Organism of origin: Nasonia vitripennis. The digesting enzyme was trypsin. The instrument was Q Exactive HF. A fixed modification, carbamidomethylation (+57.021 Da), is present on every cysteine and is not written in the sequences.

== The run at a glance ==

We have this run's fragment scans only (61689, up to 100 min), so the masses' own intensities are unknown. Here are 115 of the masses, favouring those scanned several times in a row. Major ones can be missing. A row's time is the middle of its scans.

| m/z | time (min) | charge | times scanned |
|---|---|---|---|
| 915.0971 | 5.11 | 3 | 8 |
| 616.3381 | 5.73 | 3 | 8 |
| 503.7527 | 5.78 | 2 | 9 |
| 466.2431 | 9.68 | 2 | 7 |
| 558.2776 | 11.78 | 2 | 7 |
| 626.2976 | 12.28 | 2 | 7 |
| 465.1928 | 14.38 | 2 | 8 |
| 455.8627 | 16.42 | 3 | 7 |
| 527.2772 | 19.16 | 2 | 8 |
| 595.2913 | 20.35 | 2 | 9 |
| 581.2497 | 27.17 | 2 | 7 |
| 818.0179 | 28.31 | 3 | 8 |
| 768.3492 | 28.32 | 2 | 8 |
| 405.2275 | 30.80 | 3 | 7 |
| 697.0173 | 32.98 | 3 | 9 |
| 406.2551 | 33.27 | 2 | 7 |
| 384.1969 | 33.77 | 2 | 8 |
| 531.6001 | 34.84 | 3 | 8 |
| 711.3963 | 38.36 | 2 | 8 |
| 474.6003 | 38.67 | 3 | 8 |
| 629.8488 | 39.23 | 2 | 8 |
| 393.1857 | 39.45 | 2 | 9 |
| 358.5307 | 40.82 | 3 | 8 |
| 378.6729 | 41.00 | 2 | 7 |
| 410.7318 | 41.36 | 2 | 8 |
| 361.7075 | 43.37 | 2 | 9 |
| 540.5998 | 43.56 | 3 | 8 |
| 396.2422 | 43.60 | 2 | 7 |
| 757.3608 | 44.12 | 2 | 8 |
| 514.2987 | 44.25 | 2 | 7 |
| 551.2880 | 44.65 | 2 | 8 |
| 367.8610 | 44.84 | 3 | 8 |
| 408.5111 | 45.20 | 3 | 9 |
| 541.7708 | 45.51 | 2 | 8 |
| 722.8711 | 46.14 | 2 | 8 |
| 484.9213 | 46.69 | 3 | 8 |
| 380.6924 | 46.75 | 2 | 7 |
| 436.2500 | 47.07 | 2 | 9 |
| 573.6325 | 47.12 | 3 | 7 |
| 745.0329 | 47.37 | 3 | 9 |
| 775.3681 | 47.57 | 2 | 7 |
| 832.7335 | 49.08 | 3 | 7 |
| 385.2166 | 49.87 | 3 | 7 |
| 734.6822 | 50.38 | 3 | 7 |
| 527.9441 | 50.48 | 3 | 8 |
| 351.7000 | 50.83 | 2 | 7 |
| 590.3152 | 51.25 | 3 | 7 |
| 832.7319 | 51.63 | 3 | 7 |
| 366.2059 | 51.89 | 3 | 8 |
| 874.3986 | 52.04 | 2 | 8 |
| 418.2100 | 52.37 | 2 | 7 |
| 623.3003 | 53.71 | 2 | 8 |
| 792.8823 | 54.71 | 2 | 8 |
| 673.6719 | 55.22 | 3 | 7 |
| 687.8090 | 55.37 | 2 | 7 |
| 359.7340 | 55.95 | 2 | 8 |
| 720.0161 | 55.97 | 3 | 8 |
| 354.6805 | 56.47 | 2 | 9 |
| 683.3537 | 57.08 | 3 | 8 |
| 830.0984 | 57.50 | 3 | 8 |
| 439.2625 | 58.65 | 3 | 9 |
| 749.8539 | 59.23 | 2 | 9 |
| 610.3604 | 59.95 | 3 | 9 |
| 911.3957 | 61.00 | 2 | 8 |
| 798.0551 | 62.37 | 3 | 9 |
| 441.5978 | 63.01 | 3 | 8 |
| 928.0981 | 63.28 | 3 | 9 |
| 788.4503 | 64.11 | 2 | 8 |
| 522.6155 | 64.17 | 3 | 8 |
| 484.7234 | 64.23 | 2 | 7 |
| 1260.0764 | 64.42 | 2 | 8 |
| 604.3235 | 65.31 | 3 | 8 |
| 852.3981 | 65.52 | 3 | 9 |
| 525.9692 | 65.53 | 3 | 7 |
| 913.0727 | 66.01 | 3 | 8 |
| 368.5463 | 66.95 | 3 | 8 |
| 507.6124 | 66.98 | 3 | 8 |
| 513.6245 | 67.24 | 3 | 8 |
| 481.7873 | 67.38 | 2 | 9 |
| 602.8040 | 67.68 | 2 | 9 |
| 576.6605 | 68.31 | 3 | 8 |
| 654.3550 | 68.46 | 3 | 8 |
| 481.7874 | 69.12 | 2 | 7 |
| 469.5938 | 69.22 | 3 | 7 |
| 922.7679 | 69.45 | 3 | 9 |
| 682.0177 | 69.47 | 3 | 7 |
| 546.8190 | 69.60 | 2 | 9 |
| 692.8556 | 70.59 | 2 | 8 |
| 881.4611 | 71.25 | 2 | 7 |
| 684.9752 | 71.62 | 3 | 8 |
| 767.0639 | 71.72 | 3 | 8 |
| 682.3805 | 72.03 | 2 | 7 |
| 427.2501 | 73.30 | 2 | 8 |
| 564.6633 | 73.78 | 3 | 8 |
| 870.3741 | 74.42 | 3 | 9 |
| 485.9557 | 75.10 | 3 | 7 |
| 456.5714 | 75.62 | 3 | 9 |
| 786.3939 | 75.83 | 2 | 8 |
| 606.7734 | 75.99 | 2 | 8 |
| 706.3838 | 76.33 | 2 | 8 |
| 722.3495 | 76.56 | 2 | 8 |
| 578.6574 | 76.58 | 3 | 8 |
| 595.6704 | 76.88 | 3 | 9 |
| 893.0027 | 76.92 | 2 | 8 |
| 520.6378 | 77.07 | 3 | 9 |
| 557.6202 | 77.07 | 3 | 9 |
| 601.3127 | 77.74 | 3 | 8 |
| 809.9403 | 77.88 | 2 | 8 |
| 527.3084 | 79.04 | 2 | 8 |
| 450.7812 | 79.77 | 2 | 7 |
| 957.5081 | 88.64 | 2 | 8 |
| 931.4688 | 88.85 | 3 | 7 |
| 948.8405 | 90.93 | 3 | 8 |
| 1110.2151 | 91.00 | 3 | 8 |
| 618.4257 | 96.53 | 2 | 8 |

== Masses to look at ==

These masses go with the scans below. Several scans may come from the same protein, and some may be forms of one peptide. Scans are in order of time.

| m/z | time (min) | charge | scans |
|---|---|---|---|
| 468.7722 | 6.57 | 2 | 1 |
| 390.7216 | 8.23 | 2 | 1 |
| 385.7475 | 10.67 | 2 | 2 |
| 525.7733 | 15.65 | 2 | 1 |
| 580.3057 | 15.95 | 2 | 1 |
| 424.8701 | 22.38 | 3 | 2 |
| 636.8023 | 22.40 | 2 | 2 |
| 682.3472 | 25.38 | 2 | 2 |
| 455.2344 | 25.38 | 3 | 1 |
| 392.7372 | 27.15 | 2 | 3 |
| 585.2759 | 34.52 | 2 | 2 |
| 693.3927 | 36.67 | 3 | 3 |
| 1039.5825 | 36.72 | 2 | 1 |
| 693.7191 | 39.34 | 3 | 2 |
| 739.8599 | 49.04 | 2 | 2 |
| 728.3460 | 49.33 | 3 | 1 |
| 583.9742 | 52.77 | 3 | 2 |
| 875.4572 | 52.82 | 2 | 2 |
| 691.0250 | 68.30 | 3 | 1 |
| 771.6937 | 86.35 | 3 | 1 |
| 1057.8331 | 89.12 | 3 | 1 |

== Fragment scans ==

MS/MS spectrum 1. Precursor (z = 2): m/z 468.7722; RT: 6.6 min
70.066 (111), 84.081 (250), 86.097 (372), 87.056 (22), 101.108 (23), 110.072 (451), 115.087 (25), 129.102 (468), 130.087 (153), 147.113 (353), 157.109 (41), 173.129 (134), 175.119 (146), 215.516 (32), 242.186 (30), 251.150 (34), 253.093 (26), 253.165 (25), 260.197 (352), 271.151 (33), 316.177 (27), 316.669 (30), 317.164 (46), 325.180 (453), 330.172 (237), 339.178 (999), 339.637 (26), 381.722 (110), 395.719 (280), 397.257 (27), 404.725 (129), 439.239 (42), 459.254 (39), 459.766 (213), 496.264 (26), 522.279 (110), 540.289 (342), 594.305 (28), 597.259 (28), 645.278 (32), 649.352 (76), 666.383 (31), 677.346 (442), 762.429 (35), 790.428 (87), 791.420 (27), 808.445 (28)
Proposed sequence: RNPATHLK
ID confidence: confident
Fragment ions: imm P (70.066), imm K-NH3 (84.081), imm L/I (86.097), imm N (87.056), imm K (101.108), imm H (110.072), y1-H2O (129.102), y1-NH3 (130.087), y1 (147.113), y2-H2O (242.186), internal-HL (251.150), y2 (260.197), b2 (271.151), b6-H2O^2+ (330.172), b6^2+ (339.178), b7^2+ (395.719), y3 (397.257), b4 (439.239), precursor-H2O^2+ (459.766), b5-H2O (522.279), b5 (540.289), a6 (649.352), b6 (677.346), y7-H2O (762.429), b7 (790.428)

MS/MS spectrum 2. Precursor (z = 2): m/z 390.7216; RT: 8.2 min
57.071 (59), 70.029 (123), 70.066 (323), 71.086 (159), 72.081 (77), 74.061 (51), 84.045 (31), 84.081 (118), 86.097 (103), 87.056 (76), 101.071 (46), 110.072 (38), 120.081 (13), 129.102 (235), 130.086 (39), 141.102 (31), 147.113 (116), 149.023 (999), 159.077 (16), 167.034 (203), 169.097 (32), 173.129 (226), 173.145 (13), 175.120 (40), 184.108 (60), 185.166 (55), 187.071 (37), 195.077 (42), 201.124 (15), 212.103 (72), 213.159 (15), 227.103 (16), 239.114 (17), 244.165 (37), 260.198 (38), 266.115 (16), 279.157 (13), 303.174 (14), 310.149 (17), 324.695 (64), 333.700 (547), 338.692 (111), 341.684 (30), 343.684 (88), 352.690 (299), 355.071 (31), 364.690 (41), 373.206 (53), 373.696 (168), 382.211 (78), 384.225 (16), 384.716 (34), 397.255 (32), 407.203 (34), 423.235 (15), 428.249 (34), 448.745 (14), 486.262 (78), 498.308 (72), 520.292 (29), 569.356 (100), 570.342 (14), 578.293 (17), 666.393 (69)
Relative to scan 1, the neutral mass is about 156.10 Da lighter. Shared peaks include scan 1's y1, y2 and y3.
Proposed sequence: NPATHLK
ID confidence: confident
Fragment ions: imm P (70.066), imm T (74.061), imm K-NH3 (84.081), imm L/I (86.097), a1 (87.056), imm H (110.072), y1-H2O (129.102), y1-NH3 (130.086), y1 (147.113), a2 (184.108), b2-NH3 (195.077), b2 (212.103), y2 (260.198), b3-NH3 (266.115), internal-ATH (310.149), y6-H2O^2+ (324.695), y6^2+ (333.700), precursor-NH3^2+ (382.211), y3 (397.255), internal-PATH (407.203), internal-ATHL (423.235), y4 (498.308), internal-PATHL (520.292), y6 (666.393)

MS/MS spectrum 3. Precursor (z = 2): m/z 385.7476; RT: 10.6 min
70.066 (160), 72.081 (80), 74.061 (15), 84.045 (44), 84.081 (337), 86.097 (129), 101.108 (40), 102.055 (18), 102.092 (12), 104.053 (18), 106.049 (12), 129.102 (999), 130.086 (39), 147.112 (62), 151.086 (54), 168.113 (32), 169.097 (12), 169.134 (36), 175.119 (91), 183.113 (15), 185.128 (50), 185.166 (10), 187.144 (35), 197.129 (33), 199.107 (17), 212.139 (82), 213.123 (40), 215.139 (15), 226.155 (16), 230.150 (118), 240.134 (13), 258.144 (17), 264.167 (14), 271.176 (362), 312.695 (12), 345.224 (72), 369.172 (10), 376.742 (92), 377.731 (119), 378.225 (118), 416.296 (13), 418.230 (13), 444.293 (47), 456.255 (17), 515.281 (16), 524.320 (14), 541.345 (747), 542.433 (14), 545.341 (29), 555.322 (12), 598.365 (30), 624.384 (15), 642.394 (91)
Proposed sequence: KTPVAVR
ID confidence: confident
Fragment ions: imm P (70.066), imm V (72.081), imm T (74.061), imm K-NH3 (84.081), a1 (101.108), internal-PV-CO (169.134), y1 (175.119), internal-PV (197.129), internal-TP (199.107), b2-H2O (212.139), b2-NH3 (213.123), b2 (230.150), y5^2+ (271.176), y6-H2O^2+ (312.695), y3 (345.224), precursor-H2O^2+ (376.742), y4 (444.293), y5-NH3 (524.320), y5 (541.345), y6-H2O (624.384), y6 (642.394)

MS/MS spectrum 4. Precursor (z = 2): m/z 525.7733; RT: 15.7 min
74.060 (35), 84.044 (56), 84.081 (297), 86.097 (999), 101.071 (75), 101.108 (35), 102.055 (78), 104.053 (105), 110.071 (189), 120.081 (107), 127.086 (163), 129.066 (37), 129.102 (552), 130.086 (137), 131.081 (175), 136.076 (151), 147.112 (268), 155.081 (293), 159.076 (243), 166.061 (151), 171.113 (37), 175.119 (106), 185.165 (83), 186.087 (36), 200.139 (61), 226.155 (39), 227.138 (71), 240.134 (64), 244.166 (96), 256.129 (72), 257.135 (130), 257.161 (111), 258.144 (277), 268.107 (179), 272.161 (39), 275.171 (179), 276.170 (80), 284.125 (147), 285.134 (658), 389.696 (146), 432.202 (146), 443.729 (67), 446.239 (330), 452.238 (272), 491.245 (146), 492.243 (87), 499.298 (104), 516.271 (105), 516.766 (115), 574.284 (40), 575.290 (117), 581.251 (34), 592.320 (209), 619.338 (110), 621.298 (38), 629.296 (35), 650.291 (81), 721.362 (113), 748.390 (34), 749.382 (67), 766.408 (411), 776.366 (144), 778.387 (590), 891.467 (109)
Proposed sequence: FHFKTDQK
ID confidence: confident
Fragment ions: imm T (74.060), imm Q-NH3 (84.044), imm K-NH3 (84.081), imm Q (101.071), imm K (101.108), imm H (110.071), imm F (120.081), y1-H2O (129.102), y1-NH3 (130.086), y1 (147.112), y2-H2O (257.161), y2-NH3 (258.144), y2 (275.171), b2 (285.134), b3 (432.202), y7^2+ (452.238), y4 (491.245), internal-FKTD (492.243), precursor-H2O^2+ (516.766), y5 (619.338), y6-NH3 (749.382), y6 (766.408), b6 (776.366)

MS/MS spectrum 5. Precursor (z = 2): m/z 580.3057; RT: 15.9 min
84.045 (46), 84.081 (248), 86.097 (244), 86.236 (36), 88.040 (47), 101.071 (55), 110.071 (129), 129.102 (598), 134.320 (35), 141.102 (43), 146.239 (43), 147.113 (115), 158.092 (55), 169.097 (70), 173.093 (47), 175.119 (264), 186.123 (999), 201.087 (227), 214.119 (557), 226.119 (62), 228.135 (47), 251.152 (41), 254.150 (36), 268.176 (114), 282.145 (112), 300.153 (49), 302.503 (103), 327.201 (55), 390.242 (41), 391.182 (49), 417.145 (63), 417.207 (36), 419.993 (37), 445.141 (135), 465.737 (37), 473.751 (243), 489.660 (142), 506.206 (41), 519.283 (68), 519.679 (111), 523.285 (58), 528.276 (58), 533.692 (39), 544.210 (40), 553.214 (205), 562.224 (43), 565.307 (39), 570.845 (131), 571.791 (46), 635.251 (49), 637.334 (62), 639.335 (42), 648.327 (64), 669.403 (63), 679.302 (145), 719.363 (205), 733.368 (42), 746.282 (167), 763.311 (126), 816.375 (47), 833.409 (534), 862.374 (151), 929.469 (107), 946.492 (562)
Proposed sequence: NVLNAEEKSR
ID confidence: confident
Fragment ions: imm E-H2O (84.045), imm K-NH3 (84.081), imm L/I (86.097), y1-NH3 (158.092), y1 (175.119), a2 (186.123), b2 (214.119), internal-LN (228.135), b3 (327.201), y3 (390.242), y7^2+ (417.207), y8^2+ (473.751), y4 (519.283), y9^2+ (523.285), precursor-NH3^2+ (571.791), y5 (648.327), y6 (719.363), y7-NH3 (816.375), y7 (833.409), y8-NH3 (929.469), y8 (946.492)
Apparently also in the isolation window: EAVVQEDKDE (2+, m/z 581.27): b2 (201.087), b3 (300.153), y3 (391.182), y4 (506.206), y5 (635.251), y6 (763.311), y7 (862.374)

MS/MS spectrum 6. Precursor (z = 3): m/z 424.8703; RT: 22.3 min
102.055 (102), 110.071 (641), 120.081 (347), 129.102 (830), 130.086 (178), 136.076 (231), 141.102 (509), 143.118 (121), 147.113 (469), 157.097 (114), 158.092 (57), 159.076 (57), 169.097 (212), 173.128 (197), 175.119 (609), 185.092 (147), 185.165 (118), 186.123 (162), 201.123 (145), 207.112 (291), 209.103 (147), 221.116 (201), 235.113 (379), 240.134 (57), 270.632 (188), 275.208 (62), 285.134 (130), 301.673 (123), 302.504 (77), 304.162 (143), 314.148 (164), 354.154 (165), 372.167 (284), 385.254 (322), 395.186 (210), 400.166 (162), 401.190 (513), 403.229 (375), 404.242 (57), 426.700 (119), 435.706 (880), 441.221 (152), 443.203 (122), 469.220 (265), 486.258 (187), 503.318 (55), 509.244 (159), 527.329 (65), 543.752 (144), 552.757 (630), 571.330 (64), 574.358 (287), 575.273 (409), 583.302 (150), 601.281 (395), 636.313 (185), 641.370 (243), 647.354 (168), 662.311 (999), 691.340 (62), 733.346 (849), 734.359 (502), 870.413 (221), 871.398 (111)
Proposed sequence: APSFHASGDVER
ID confidence: confident
Fragment ions: imm E (102.055), imm H (110.071), imm F (120.081), a2 (141.102), internal-PS-CO (157.097), y1-NH3 (158.092), internal-AS (159.076), b2 (169.097), y1 (175.119), internal-PS (185.092), internal-HA (209.103), b5^2+ (270.632), internal-FH (285.134), y2 (304.162), internal-SFH-H2O (354.154), internal-SFH (372.167), y11^3+ (401.190), y3 (403.229), y8-H2O^2+ (426.700), y8^2+ (435.706), internal-SFHA (443.203), internal-PSFH (469.220), y9^2+ (509.244), y10-H2O^2+ (543.752), y10^2+ (552.757), y5 (575.273), y11^2+ (601.281), y6 (662.311), y7 (733.346), y8 (870.413)

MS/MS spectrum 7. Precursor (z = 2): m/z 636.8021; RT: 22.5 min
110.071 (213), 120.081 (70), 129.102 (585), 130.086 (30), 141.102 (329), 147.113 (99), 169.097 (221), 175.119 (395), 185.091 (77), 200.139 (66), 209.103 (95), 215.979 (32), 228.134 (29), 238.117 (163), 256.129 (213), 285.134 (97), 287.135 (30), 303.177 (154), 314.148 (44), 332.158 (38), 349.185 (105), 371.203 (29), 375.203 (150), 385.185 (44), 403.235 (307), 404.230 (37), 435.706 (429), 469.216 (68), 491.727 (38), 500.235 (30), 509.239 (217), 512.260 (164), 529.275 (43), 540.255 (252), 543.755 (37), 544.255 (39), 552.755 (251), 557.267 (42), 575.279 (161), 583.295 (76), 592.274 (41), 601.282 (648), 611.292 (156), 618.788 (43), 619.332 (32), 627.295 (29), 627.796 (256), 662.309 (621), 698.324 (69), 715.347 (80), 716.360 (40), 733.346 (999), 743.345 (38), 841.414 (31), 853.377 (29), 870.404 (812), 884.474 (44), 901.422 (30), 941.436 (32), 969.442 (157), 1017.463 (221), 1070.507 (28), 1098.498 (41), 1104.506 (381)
The same neutral mass as scan 6, in a different charge state and at about the same time. The peaks in common include that scan's y5, y6, y7, y8, y8^2+, y9^2+, y10^2+ and y11^2+.
Proposed sequence: APSFHASGDVER
ID confidence: confident
Fragment ions: imm H (110.071), imm F (120.081), a2 (141.102), b2 (169.097), y1 (175.119), internal-PS (185.091), internal-HA (209.103), a3 (228.134), b3-H2O (238.117), b3 (256.129), internal-FH (285.134), y2-NH3 (287.135), internal-PSF-H2O (314.148), internal-PSF (332.158), b4-H2O (385.185), y8^2+ (435.706), internal-PSFH (469.216), y9-H2O^2+ (500.235), y9^2+ (509.239), a5 (512.260), b5 (540.255), y10-H2O^2+ (543.755), y10-H2O^2+ isotope (544.255), y10^2+ (552.755), y5-H2O (557.267), y5 (575.279), a6 (583.295), y11-H2O^2+ (592.274), y11^2+ (601.282), b6 (611.292), precursor-H2O^2+ (627.796), y6 (662.309), b7 (698.324), y7 (733.346), y8-NH3 (853.377), y8 (870.404), b10 (969.442), y10 (1104.506)

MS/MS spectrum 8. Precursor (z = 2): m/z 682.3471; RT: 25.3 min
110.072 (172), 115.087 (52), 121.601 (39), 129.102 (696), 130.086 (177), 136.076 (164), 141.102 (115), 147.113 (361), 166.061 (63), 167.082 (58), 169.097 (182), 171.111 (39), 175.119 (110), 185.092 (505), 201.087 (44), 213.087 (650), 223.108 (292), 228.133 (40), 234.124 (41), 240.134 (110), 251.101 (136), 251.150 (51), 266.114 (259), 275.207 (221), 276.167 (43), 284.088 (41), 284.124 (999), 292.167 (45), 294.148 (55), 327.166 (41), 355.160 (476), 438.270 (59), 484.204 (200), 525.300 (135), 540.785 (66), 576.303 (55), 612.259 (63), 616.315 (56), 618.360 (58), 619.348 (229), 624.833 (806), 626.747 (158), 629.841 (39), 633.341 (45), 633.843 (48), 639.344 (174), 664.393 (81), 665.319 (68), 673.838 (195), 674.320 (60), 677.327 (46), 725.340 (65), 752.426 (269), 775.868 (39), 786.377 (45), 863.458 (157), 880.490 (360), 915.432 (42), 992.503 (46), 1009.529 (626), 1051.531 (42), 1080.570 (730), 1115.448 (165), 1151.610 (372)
Proposed sequence: DPAAEQLNSYKK
ID confidence: confident
Fragment ions: y1-H2O (129.102), y1-NH3 (130.086), imm Y (136.076), internal-PA-CO (141.102), y1 (147.113), internal-PA (169.097), a2 (185.092), internal-AE (201.087), b2 (213.087), internal-SY-CO (223.108), internal-LN (228.133), internal-PAA (240.134), internal-SY (251.101), b3-H2O (266.114), y2 (275.207), b3 (284.124), internal-YK (292.167), a4 (327.166), b4 (355.160), y3 (438.270), b5 (484.204), y4 (525.300), y9^2+ (540.785), y10^2+ (576.303), b6 (612.259), y11-NH3^2+ (616.315), y11^2+ (624.833), y5 (639.344), precursor-NH3^2+ (673.838), b7 (725.340), y6 (752.426), y7-NH3 (863.458), y7 (880.490), y8-NH3 (992.503), y8 (1009.529), y9 (1080.570), y10 (1151.610)

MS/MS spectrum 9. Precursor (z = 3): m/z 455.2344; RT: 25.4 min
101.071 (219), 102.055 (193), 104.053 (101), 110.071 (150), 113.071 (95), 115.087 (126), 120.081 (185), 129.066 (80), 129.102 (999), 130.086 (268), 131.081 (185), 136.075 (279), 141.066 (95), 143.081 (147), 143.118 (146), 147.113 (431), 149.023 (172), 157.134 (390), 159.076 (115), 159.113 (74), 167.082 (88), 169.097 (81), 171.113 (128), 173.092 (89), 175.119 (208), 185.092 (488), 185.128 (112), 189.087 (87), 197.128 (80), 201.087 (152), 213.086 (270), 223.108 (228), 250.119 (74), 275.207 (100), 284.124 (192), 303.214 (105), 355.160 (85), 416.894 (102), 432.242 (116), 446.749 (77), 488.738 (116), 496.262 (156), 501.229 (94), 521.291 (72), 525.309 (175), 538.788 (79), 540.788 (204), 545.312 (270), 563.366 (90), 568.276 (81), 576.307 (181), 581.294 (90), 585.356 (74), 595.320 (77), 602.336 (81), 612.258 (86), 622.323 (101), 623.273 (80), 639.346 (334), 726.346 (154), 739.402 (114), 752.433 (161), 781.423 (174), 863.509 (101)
The same neutral mass as scan 8, at another charge and at about the same time. Shared peaks include that scan's b6, y1, y2, y4, y5, y6, y9^2+ and y10^2+.
Proposed sequence: DPAAEQLNSYKK
ID confidence: confident
Fragment ions: imm Q (101.071), imm E (102.055), y1-H2O (129.102), y1-NH3 (130.086), imm Y (136.075), y1 (147.113), a2 (185.092), b2 (213.086), y2 (275.207), b3 (284.124), b4 (355.160), y11^3+ (416.894), y8-H2O^2+ (496.262), y4 (525.309), y9^2+ (540.788), y10^2+ (576.307), b6 (612.258), y5-NH3 (622.323), y5 (639.346), y6 (752.433)

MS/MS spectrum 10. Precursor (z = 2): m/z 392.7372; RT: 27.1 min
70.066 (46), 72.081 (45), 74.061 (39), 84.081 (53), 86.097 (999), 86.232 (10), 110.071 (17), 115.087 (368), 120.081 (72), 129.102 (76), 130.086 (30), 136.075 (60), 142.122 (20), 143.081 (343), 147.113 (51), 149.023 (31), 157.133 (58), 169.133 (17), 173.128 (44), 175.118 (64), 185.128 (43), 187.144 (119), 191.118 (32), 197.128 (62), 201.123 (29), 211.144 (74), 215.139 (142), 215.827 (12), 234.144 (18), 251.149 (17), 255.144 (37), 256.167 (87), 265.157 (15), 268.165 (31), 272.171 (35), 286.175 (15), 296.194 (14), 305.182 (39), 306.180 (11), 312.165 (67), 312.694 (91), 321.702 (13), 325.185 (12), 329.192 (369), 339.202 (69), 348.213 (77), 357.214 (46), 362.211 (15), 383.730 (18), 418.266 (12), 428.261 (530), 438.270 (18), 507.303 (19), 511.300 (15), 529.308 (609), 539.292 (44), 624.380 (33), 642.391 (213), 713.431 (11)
Proposed sequence: AALTVGPR
ID confidence: confident
Fragment ions: imm P (70.066), imm V (72.081), imm T (74.061), imm L/I (86.097), a2 (115.087), b2 (143.081), internal-AL-CO (157.133), internal-TV-CO (173.128), y1 (175.118), internal-AL (185.128), internal-LT-CO (187.144), internal-LT-H2O (197.128), internal-TV (201.123), internal-LT (215.139), y2-NH3 (255.144), b3 (256.167), y5^2+ (265.157), internal-ALT-H2O (268.165), y2 (272.171), internal-ALT (286.175), y3-NH3 (312.165), y6-H2O^2+ (312.694), y6^2+ (321.702), y3 (329.192), b4-H2O (339.202), y7-H2O^2+ (348.213), b4 (357.214), precursor-H2O^2+ (383.730), y4 (428.261), b5-H2O (438.270), y5-H2O (511.300), y5 (529.308), y6-H2O (624.380), y6 (642.391), y7 (713.431)

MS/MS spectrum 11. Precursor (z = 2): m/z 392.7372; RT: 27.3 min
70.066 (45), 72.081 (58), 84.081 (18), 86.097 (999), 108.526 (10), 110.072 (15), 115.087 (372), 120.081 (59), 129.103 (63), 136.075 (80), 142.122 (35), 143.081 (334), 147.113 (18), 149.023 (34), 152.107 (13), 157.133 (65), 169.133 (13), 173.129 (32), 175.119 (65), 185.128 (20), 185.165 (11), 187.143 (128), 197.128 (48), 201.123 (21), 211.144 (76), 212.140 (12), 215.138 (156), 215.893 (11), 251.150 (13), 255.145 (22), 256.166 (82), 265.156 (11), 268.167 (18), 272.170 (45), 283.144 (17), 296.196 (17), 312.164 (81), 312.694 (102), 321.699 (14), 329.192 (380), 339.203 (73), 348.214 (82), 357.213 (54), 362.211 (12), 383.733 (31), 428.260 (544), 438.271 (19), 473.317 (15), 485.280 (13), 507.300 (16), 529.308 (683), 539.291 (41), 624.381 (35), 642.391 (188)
The same precursor as scan 10 and at about the same time. The peaks in common include scan 10's y1, y2, y3, y4, y5, y5^2+, y6 and y6^2+.
Proposed sequence: AALTVGPR
ID confidence: confident
Fragment ions: imm P (70.066), imm V (72.081), imm L/I (86.097), a2 (115.087), b2 (143.081), internal-AL-CO (157.133), internal-TV-CO (173.129), y1 (175.119), internal-AL (185.128), internal-LT-CO (187.143), internal-LT-H2O (197.128), internal-TV (201.123), internal-LT (215.138), y2-NH3 (255.145), b3 (256.166), y5^2+ (265.156), y2 (272.170), y3-NH3 (312.164), y6-H2O^2+ (312.694), y6^2+ (321.699), y3 (329.192), b4-H2O (339.203), y7-H2O^2+ (348.214), b4 (357.213), precursor-H2O^2+ (383.733), y4 (428.260), b5-H2O (438.271), y5 (529.308), y6-H2O (624.381), y6 (642.391)

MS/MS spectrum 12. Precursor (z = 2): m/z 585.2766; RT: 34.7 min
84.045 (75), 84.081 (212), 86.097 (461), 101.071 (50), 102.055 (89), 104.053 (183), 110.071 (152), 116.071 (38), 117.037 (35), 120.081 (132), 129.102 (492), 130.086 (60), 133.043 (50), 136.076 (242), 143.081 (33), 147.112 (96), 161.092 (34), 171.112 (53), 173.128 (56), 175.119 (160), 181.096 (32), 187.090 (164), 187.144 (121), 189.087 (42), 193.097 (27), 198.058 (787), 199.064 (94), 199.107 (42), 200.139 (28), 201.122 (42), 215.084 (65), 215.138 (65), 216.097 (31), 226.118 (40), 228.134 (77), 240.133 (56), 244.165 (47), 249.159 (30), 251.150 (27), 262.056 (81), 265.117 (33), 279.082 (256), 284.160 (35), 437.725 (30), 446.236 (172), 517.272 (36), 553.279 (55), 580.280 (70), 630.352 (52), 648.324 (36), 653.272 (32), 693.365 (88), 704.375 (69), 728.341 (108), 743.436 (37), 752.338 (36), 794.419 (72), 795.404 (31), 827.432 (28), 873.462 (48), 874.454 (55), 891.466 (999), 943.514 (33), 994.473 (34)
Proposed sequence: MM(ox)PTINYQR
ID confidence: tentative
Runners-up: M(ox)MPTINYQR (doubtful)
The peaks do not settle the modification site.
Fragment ions, assuming the first: imm Q-NH3 (84.045), imm L/I (86.097), imm Q (101.071), imm M (104.053), imm Y (136.076), internal-PT-CO (171.112), y1 (175.119), internal-PT-H2O (181.096), internal-TI-CO (187.144), internal-PT (199.107), internal-IN-CO (200.139), b2-CH4SO (215.084), internal-TI (215.138), internal-IN (228.134), b2 (279.082), y7-NH3^2+ (437.725), y7^2+ (446.236), precursor-CH4SO^2+ (553.279), y4 (580.280), y5 (693.365), y6 (794.419), y7-H2O (873.462), y7 (891.466)

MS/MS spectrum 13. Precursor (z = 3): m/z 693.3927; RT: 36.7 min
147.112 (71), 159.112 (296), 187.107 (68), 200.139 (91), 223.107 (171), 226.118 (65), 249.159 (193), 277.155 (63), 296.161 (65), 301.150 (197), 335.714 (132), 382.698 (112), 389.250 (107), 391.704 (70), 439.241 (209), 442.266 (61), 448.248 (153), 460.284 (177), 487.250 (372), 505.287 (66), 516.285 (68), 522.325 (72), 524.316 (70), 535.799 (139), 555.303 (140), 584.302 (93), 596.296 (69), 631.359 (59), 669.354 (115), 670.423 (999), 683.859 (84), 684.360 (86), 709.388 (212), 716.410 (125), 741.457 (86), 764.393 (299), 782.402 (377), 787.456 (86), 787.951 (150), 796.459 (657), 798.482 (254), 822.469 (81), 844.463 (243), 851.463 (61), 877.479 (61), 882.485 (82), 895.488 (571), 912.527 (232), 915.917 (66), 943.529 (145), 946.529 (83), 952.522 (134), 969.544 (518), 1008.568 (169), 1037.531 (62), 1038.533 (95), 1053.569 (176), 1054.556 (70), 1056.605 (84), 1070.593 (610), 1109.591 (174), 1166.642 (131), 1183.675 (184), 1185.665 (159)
Proposed sequence: SVKGDPPTLLTGNGAPIANKK
ID confidence: confident
Fragment ions: y1 (147.112), a2 (159.112), b2 (187.107), internal-GAP (226.118), internal-PPT (296.161), internal-KGD (301.150), y6^2+ (335.714), b8-H2O^2+ (382.698), y3 (389.250), b8^2+ (391.704), b9-H2O^2+ (439.241), b9^2+ (448.248), y4 (460.284), b5 (487.250), internal-PPTLL (522.325), internal-PIANK (524.316), y11^2+ (535.799), b6 (584.302), y19^3+ (631.359), b14^2+ (669.354), y6 (670.423), y7 (741.457), b8-H2O (764.393), b8 (782.402), y16-H2O^2+ (787.456), y16-NH3^2+ (787.951), y16^2+ (796.459), y8 (798.482), b9-H2O (877.479), y18^2+ (882.485), b9 (895.488), y9 (912.527), y19^2+ (946.529), y10-NH3 (952.522), y10 (969.544), b10 (1008.568), y11-NH3 (1053.569), y11 (1070.593), b12 (1166.642), y12 (1183.675)

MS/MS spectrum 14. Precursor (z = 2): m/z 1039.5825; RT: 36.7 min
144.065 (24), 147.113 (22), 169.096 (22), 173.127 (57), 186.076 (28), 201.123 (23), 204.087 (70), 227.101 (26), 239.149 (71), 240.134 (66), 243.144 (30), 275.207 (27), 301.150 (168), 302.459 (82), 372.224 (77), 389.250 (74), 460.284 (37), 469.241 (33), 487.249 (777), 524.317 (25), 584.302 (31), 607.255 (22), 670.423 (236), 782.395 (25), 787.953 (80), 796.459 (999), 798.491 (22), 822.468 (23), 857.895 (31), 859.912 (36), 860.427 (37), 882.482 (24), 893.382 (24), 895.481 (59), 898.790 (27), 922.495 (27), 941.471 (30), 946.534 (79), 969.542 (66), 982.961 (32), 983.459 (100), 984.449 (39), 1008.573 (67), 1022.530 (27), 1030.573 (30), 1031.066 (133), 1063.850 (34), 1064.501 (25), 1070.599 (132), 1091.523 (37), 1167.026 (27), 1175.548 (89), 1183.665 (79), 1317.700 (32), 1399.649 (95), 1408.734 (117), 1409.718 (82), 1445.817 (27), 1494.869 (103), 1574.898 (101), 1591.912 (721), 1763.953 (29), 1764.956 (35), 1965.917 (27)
The same neutral mass as scan 13, in a different charge state and at about the same time. Recurring here: that scan's y6, y8, y10, y11, y12, y16^2+, y18^2+ and y19^2+.
Proposed sequence: SVKGDPPTLLTGNGAPIANKK
ID confidence: confident
Fragment ions: y1 (147.113), b2-H2O (169.096), internal-NK (243.144), y2 (275.207), internal-KGD (301.150), b4 (372.224), y3 (389.250), y4 (460.284), b5-H2O (469.241), b5 (487.249), internal-PIANK (524.317), b6 (584.302), y6 (670.423), b8 (782.395), y16-NH3^2+ (787.953), y16^2+ (796.459), y8 (798.491), y18^2+ (882.482), b9 (895.481), y19^2+ (946.534), y10 (969.542), b10 (1008.573), precursor-H2O^2+ (1030.573), precursor-NH3^2+ (1031.066), y11 (1070.599), y12 (1183.665), b15 (1408.734), y15 (1494.869), y16-NH3 (1574.898), y16 (1591.912), y18 (1763.953), y18 isotope (1764.956)

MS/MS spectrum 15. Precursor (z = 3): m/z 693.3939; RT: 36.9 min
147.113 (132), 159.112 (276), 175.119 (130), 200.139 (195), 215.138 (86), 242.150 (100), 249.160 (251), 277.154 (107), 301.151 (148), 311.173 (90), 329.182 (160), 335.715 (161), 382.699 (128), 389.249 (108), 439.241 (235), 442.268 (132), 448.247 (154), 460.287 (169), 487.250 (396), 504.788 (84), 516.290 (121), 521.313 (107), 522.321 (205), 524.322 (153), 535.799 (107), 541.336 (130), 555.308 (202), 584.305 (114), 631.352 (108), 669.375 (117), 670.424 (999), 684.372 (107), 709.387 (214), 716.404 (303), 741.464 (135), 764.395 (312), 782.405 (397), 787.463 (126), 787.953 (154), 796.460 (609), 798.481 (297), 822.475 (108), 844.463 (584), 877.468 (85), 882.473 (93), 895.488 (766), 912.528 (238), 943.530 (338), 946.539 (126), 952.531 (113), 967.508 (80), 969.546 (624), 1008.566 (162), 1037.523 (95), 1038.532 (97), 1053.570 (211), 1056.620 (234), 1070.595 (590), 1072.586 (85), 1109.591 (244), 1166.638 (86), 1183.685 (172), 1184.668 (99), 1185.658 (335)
Same precursor as scan 13 and at about the same time. Shared peaks include scan 13's y9, y10, y11, y11^2+, y12, y16^2+, y18^2+ and y19^2+.
Proposed sequence: SVKGDPPTLLTGNGAPIANKK
ID confidence: confident
Fragment ions: y1 (147.113), a2 (159.112), internal-TL (215.138), internal-KGD (301.151), y6^2+ (335.715), b8-H2O^2+ (382.699), y3 (389.249), b9-H2O^2+ (439.241), b9^2+ (448.247), y4 (460.287), b5 (487.250), b10^2+ (504.788), y11^2+ (535.799), b11^2+ (555.308), b6 (584.305), y6 (670.424), y7 (741.464), b8-H2O (764.395), b8 (782.405), y16-H2O^2+ (787.463), y16-NH3^2+ (787.953), y16^2+ (796.460), y8 (798.481), b9-H2O (877.468), y18^2+ (882.473), b9 (895.488), y9 (912.528), y19^2+ (946.539), y10-NH3 (952.531), y10 (969.546), b10 (1008.566), y11-NH3 (1053.570), y11 (1070.595), b12 (1166.638), y12 (1183.685)

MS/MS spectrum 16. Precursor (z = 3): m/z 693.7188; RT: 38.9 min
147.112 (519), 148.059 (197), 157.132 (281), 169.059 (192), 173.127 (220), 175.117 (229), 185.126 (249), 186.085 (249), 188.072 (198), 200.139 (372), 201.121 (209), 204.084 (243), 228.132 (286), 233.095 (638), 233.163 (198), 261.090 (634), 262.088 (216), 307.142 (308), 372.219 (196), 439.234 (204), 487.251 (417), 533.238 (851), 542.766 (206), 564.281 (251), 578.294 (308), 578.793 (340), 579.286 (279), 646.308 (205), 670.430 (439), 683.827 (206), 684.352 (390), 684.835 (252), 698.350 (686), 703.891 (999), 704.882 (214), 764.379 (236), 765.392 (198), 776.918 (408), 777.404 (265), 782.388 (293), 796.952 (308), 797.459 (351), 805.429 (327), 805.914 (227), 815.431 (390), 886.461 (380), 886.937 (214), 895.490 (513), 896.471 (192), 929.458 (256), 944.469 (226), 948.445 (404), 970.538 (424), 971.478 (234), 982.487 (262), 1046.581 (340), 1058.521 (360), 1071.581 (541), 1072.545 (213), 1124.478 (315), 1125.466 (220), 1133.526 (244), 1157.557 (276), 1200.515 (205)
Relative to scan 15, the neutral mass is about 0.97 Da heavier. The peaks in common include scan 15's b5, b9, y1 and y6. Moved by the same mass, divided by the ion's charge: that scan's y10 to 970.538, y11 to 1071.581, y16^2+ to 796.952.
Proposed sequence: SVKGDPPTLLTGN(deam)GAPIANKK
ID confidence: leaning
Fragment ions: y1 (147.112), b4 (372.219), b5 (487.251), y6 (670.430), y16^2+ (796.952), y16^2+ isotope (797.459), b9 (895.490), y9-NH3 (896.471), y10 (970.538), y11 (1071.581)

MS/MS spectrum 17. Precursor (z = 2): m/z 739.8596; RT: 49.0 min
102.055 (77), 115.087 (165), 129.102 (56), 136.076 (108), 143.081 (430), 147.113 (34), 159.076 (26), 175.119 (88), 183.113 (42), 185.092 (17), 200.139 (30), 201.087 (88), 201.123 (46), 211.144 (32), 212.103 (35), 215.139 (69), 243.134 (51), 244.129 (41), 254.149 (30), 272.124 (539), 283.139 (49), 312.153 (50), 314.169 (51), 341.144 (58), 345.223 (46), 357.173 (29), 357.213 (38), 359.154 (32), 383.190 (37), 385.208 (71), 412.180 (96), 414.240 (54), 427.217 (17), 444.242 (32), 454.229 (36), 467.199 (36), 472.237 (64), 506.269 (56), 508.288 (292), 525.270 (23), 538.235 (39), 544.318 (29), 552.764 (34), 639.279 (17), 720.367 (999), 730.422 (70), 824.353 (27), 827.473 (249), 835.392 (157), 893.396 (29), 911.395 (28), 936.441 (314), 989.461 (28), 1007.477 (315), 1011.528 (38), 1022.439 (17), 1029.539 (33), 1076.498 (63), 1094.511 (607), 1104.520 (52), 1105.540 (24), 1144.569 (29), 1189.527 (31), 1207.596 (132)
Proposed sequence: AAELSATDPDYGIR
ID confidence: confident
Fragment ions: imm E (102.055), a2 (115.087), imm Y (136.076), b2 (143.081), internal-SA (159.076), y1 (175.119), internal-LS-H2O (183.113), internal-AE (201.087), internal-LS (201.123), internal-EL-CO (215.139), internal-EL (243.134), a3 (244.129), b3 (272.124), internal-AEL (314.169), y3 (345.223), a4 (357.213), b4 (385.208), a5 (444.242), b5-H2O (454.229), b5 (472.237), y4 (508.288), b6-H2O (525.270), y6 (720.367), y7 (835.392), y8 (936.441), y9-H2O (989.461), y9 (1007.477), y10-H2O (1076.498), y10 (1094.511), y11 (1207.596)

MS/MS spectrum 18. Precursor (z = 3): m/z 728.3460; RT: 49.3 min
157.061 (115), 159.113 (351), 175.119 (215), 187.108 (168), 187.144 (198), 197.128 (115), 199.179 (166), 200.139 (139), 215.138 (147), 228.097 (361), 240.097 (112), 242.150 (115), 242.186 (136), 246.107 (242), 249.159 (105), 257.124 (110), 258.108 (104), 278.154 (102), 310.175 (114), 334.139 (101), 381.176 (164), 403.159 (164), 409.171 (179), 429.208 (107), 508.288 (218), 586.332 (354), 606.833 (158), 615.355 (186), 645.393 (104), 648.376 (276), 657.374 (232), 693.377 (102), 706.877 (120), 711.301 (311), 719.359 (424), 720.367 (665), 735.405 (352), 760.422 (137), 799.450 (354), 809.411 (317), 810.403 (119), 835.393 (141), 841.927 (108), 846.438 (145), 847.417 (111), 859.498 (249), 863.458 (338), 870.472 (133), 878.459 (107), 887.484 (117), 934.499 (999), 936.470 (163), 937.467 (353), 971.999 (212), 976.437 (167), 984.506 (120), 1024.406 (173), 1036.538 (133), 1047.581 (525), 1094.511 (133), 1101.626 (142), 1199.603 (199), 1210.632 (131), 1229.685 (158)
Compared with scan 17, the neutral mass is about 704.31 Da heavier. Recurring here: scan 17's y1, y4, y6, y7 and y10. Moved by the same mass: scan 17's b3 to 976.437 (b9 here).
Proposed sequence: NLM(ox)SDKAAELSATDPDYGIR
ID confidence: fairly confident
Fragment ions: y1 (175.119), a2 (200.139), y4 (508.288), y6 (720.367), y7 (835.393), b9 (976.437), y10 (1094.511)

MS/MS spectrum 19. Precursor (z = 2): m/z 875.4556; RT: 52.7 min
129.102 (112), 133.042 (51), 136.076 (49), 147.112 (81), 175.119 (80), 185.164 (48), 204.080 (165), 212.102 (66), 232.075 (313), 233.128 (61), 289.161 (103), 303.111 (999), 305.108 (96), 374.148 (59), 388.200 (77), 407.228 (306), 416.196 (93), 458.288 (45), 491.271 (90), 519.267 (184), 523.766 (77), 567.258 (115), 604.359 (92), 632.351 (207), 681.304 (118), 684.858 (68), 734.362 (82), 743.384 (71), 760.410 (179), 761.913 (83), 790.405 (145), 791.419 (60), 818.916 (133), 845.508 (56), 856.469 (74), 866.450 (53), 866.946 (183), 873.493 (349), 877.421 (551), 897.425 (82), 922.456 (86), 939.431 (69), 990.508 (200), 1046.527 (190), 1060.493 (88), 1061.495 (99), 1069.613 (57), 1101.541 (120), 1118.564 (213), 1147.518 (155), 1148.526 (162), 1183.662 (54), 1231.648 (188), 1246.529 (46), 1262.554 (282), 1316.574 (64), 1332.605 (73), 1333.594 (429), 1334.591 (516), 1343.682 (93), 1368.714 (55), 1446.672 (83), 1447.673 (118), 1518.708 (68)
Proposed sequence: LGPNHLQLPVNCPYK
ID confidence: confident
Fragment ions: y1-H2O (129.102), imm C(cam) (133.042), imm Y (136.076), y1 (147.112), internal-PN (212.102), internal-VNC (374.148), y3 (407.228), a5 (491.271), b5 (519.267), y4 (567.258), a6 (604.359), b6 (632.351), y5 (681.304), y11^2+ (684.858), b7-NH3 (743.384), b7 (760.410), y13^2+ (790.405), y14^2+ (818.916), b8-NH3 (856.469), precursor-H2O^2+ (866.450), precursor-NH3^2+ (866.946), b8 (873.493), y7 (877.421), y8 (990.508), b10 (1069.613), y9-NH3 (1101.541), y9 (1118.564), b11 (1183.662), y10 (1231.648), b12 (1343.682), y11 (1368.714)
Apparently also in the isolation window: CAAIANSYYTCAINR (2+, m/z 874.40): y1 (175.119), b2 (232.075), y2 (289.161), b3 (303.111), b4 (416.196), y6 (734.362), y7 (897.425), y8 (1060.493), y9 (1147.518), y11 (1332.605)

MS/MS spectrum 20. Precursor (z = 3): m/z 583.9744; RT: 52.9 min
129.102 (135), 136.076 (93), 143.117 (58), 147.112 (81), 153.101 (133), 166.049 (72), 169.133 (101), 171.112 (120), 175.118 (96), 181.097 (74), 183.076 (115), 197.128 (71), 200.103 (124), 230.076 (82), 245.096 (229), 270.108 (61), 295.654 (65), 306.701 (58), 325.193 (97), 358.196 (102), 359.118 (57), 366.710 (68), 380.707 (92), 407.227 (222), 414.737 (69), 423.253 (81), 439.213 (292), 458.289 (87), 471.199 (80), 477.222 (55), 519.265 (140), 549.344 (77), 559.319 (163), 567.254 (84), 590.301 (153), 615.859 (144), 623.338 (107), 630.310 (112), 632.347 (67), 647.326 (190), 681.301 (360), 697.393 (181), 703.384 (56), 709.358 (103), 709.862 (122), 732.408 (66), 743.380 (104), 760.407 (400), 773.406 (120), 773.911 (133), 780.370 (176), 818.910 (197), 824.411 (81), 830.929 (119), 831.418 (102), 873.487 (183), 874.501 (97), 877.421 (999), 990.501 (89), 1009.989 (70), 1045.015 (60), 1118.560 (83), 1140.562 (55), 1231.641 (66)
The same neutral mass as scan 19, at another charge and at about the same time. Shared peaks include scan 19's y3, y4, y5, y7, y8, y9, y10 and y14^2+.
Proposed sequence: LGPNHLQLPVNCPYK
ID confidence: confident
Fragment ions: y1-H2O (129.102), imm Y (136.076), a2 (143.117), y1 (147.112), b2-H2O (153.101), internal-PV-CO (169.133), b2 (171.112), internal-PV (197.128), b7^2+ (380.707), y3 (407.227), y7^2+ (439.213), internal-PVNC (471.199), b5 (519.265), y4 (567.254), internal-PNHLQ (590.301), b6 (632.347), y5 (681.301), internal-PNHLQL (703.384), a7 (732.408), b7-NH3 (743.380), b7 (760.407), y6 (780.370), y14^2+ (818.910), b8 (873.487), y7 (877.421), y8 (990.501), y9 (1118.560), y10 (1231.641)

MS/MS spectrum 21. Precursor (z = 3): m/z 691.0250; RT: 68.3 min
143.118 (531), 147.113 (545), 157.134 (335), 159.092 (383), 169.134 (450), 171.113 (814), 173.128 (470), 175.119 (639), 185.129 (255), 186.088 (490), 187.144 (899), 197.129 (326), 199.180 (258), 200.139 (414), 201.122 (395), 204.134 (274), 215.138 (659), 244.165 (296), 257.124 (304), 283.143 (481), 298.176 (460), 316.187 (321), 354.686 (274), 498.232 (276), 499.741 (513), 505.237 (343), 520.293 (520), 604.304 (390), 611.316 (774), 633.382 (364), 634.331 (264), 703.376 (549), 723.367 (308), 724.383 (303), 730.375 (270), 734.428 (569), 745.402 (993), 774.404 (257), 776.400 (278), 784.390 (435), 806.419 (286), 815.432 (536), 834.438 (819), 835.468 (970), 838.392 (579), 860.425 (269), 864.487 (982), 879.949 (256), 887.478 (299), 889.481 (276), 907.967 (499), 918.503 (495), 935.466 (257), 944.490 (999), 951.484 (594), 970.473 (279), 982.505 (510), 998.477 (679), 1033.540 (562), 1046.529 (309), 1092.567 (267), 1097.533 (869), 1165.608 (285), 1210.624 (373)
Proposed sequence: GAGAFGYLEITHDITKYSK
ID confidence: fairly confident
Fragment ions: y1 (147.113), b3 (186.088), b4 (257.124), b14^2+ (723.367), y12^2+ (724.383), y14^2+ (834.438), y15^2+ (907.967), y9 (1092.567)
Apparently also in the isolation window: VALDM(ox)TTLTIMR (2+, m/z 690.87): b2 (171.113), y1 (175.119), y4 (520.293), y7 (835.468), y8 (982.505), y9 (1097.533), y10 (1210.624)

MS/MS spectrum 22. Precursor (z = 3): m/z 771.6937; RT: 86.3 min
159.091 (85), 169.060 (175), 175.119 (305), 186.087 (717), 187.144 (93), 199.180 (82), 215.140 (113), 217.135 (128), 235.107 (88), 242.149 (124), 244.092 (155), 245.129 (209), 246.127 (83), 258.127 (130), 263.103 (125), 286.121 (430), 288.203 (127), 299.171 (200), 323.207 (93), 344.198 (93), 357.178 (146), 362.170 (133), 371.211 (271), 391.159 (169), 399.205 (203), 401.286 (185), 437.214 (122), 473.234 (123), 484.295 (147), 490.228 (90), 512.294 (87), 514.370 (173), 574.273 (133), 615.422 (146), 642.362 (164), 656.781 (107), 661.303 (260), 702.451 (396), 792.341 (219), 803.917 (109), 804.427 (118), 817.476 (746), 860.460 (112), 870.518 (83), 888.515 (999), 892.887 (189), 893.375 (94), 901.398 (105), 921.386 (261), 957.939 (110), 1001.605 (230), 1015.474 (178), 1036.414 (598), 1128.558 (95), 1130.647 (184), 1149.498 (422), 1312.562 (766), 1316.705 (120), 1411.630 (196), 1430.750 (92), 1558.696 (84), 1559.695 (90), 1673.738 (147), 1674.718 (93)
Proposed sequence: GPMLLQDFVYLDEMSHFDR
ID confidence: confident
Fragment ions: y1 (175.119), a3 (258.127), b3 (286.121), internal-LQD (357.178), internal-DFV (362.170), a4 (371.211), internal-QDF (391.159), b4 (399.205), y3 (437.214), a5 (484.295), internal-QDFV (490.228), b5 (512.294), y4 (574.273), y10^2+ (656.781), y5 (661.303), y6 (792.341), y14-NH3^2+ (892.887), y14^2+ (901.398), y7 (921.386), y15^2+ (957.939), y8 (1036.414), y9 (1149.498), y10 (1312.562), y11 (1411.630), y12 (1558.696), y12 isotope (1559.695), y13 (1673.738)
Apparently also in the isolation window: GQLPFVELNGEEIADSTIILR (3+, m/z 772.08): b2 (186.087), y2 (288.203), b3 (299.171), y3 (401.286), y4 (514.370), y5 (615.422), b6 (642.362), y6 (702.451), y7 (817.476), y8 (888.515), y9 (1001.605), y10 (1130.647), y12 (1316.705), y13 (1430.750)

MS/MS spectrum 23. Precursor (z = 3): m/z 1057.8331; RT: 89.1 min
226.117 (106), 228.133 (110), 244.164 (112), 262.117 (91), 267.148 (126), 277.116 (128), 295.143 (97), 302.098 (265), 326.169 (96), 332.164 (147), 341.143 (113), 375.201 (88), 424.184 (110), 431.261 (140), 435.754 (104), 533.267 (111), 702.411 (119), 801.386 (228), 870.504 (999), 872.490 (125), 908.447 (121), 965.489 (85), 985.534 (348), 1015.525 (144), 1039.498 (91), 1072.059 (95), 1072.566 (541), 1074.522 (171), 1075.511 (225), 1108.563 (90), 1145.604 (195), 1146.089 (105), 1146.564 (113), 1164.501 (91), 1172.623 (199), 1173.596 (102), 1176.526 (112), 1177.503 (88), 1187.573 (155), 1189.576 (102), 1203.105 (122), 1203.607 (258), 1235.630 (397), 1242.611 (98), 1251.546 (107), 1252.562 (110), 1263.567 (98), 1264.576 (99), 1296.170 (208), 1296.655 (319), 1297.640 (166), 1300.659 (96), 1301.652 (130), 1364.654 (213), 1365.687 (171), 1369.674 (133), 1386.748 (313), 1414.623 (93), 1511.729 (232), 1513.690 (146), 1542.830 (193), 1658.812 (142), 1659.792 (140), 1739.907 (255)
Proposed sequence: DADMFWDFITLRPESTHQVMILFSDR selected as M+1
ID confidence: doubtful
Fragment ions: b3 (302.098), y15^2+ (908.447), y17^2+ (1015.525), y18^2+ (1072.059), y18^2+ isotope (1072.566), y9 (1108.563), y19^2+ (1145.604), y20^2+ (1203.105), y20^2+ isotope (1203.607), y21^2+ (1296.170), y22^2+ (1369.674), y14 (1659.792)

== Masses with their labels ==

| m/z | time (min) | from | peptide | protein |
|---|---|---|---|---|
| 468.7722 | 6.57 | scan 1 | RNPATHLK | Catalase (A0A7M7QCG1) |
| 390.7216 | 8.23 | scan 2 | NPATHLK | Catalase (A0A7M7QCG1) |
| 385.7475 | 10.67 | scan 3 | KTPVAVR | Catalase (A0A7M7QCG1) |
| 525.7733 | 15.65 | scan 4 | FHFKTDQK | Catalase (A0A7M7QCG1) |
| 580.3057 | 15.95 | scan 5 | NVLNAEEKSR | Catalase (A0A7M7QCG1) |
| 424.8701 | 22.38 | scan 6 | APSFHASGDVER | Catalase (A0A7M7QCG1) |
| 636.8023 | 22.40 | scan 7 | APSFHASGDVER | Catalase (A0A7M7QCG1) |
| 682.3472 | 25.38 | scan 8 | DPAAEQLNSYKK | Catalase (A0A7M7QCG1) |
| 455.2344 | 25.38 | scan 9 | DPAAEQLNSYKK | Catalase (A0A7M7QCG1) |
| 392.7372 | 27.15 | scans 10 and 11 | AALTVGPR | Catalase (A0A7M7QCG1) |
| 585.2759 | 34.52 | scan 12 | MM(ox)PTINYQR (site uncertain) | Catalase (A0A7M7QCG1) |
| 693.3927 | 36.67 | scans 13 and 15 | SVKGDPPTLLTGNGAPIANKK | Catalase (A0A7M7QCG1) |
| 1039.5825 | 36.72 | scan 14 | SVKGDPPTLLTGNGAPIANKK | Catalase (A0A7M7QCG1) |
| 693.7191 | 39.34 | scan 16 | SVKGDPPTLLTGN(deam)GAPIANKK (uncertain) | Catalase (A0A7M7QCG1), if the peptide is right |
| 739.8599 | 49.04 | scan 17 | AAELSATDPDYGIR | Catalase (A0A7M7QCG1) |
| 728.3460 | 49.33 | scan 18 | NLM(ox)SDKAAELSATDPDYGIR | Catalase (A0A7M7QCG1) |
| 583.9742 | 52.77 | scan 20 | LGPNHLQLPVNCPYK | Catalase (A0A7M7QCG1) |
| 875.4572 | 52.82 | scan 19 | LGPNHLQLPVNCPYK | Catalase (A0A7M7QCG1) |
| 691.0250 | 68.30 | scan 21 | GAGAFGYLEITHDITKYSK | Catalase (A0A7M7QCG1) |
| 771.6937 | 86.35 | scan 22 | GPMLLQDFVYLDEMSHFDR | Catalase (A0A7M7QCG1) |
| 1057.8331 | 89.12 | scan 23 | DADMFWDFITLRPESTHQVMILFSDR selected as M+1 (only a guess) | Catalase (A0A7M7QCG1), if the peptide is right |

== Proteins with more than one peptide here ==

- Scans 1, 2, 3, 4, 5, 6, 7, 8, 9, 10, 11, 12, 13, 14, 15, 17, 18, 19, 20, 21 and 22: 15 peptides of Catalase (A0A7M7QCG1). These scans cover residues 109-168, 180-198, 208-214, 272-279, 336-343, 346-365, 468-491, 522-533 and 551-560 of its 615 residues. Scans 16 and 23 may belong here too.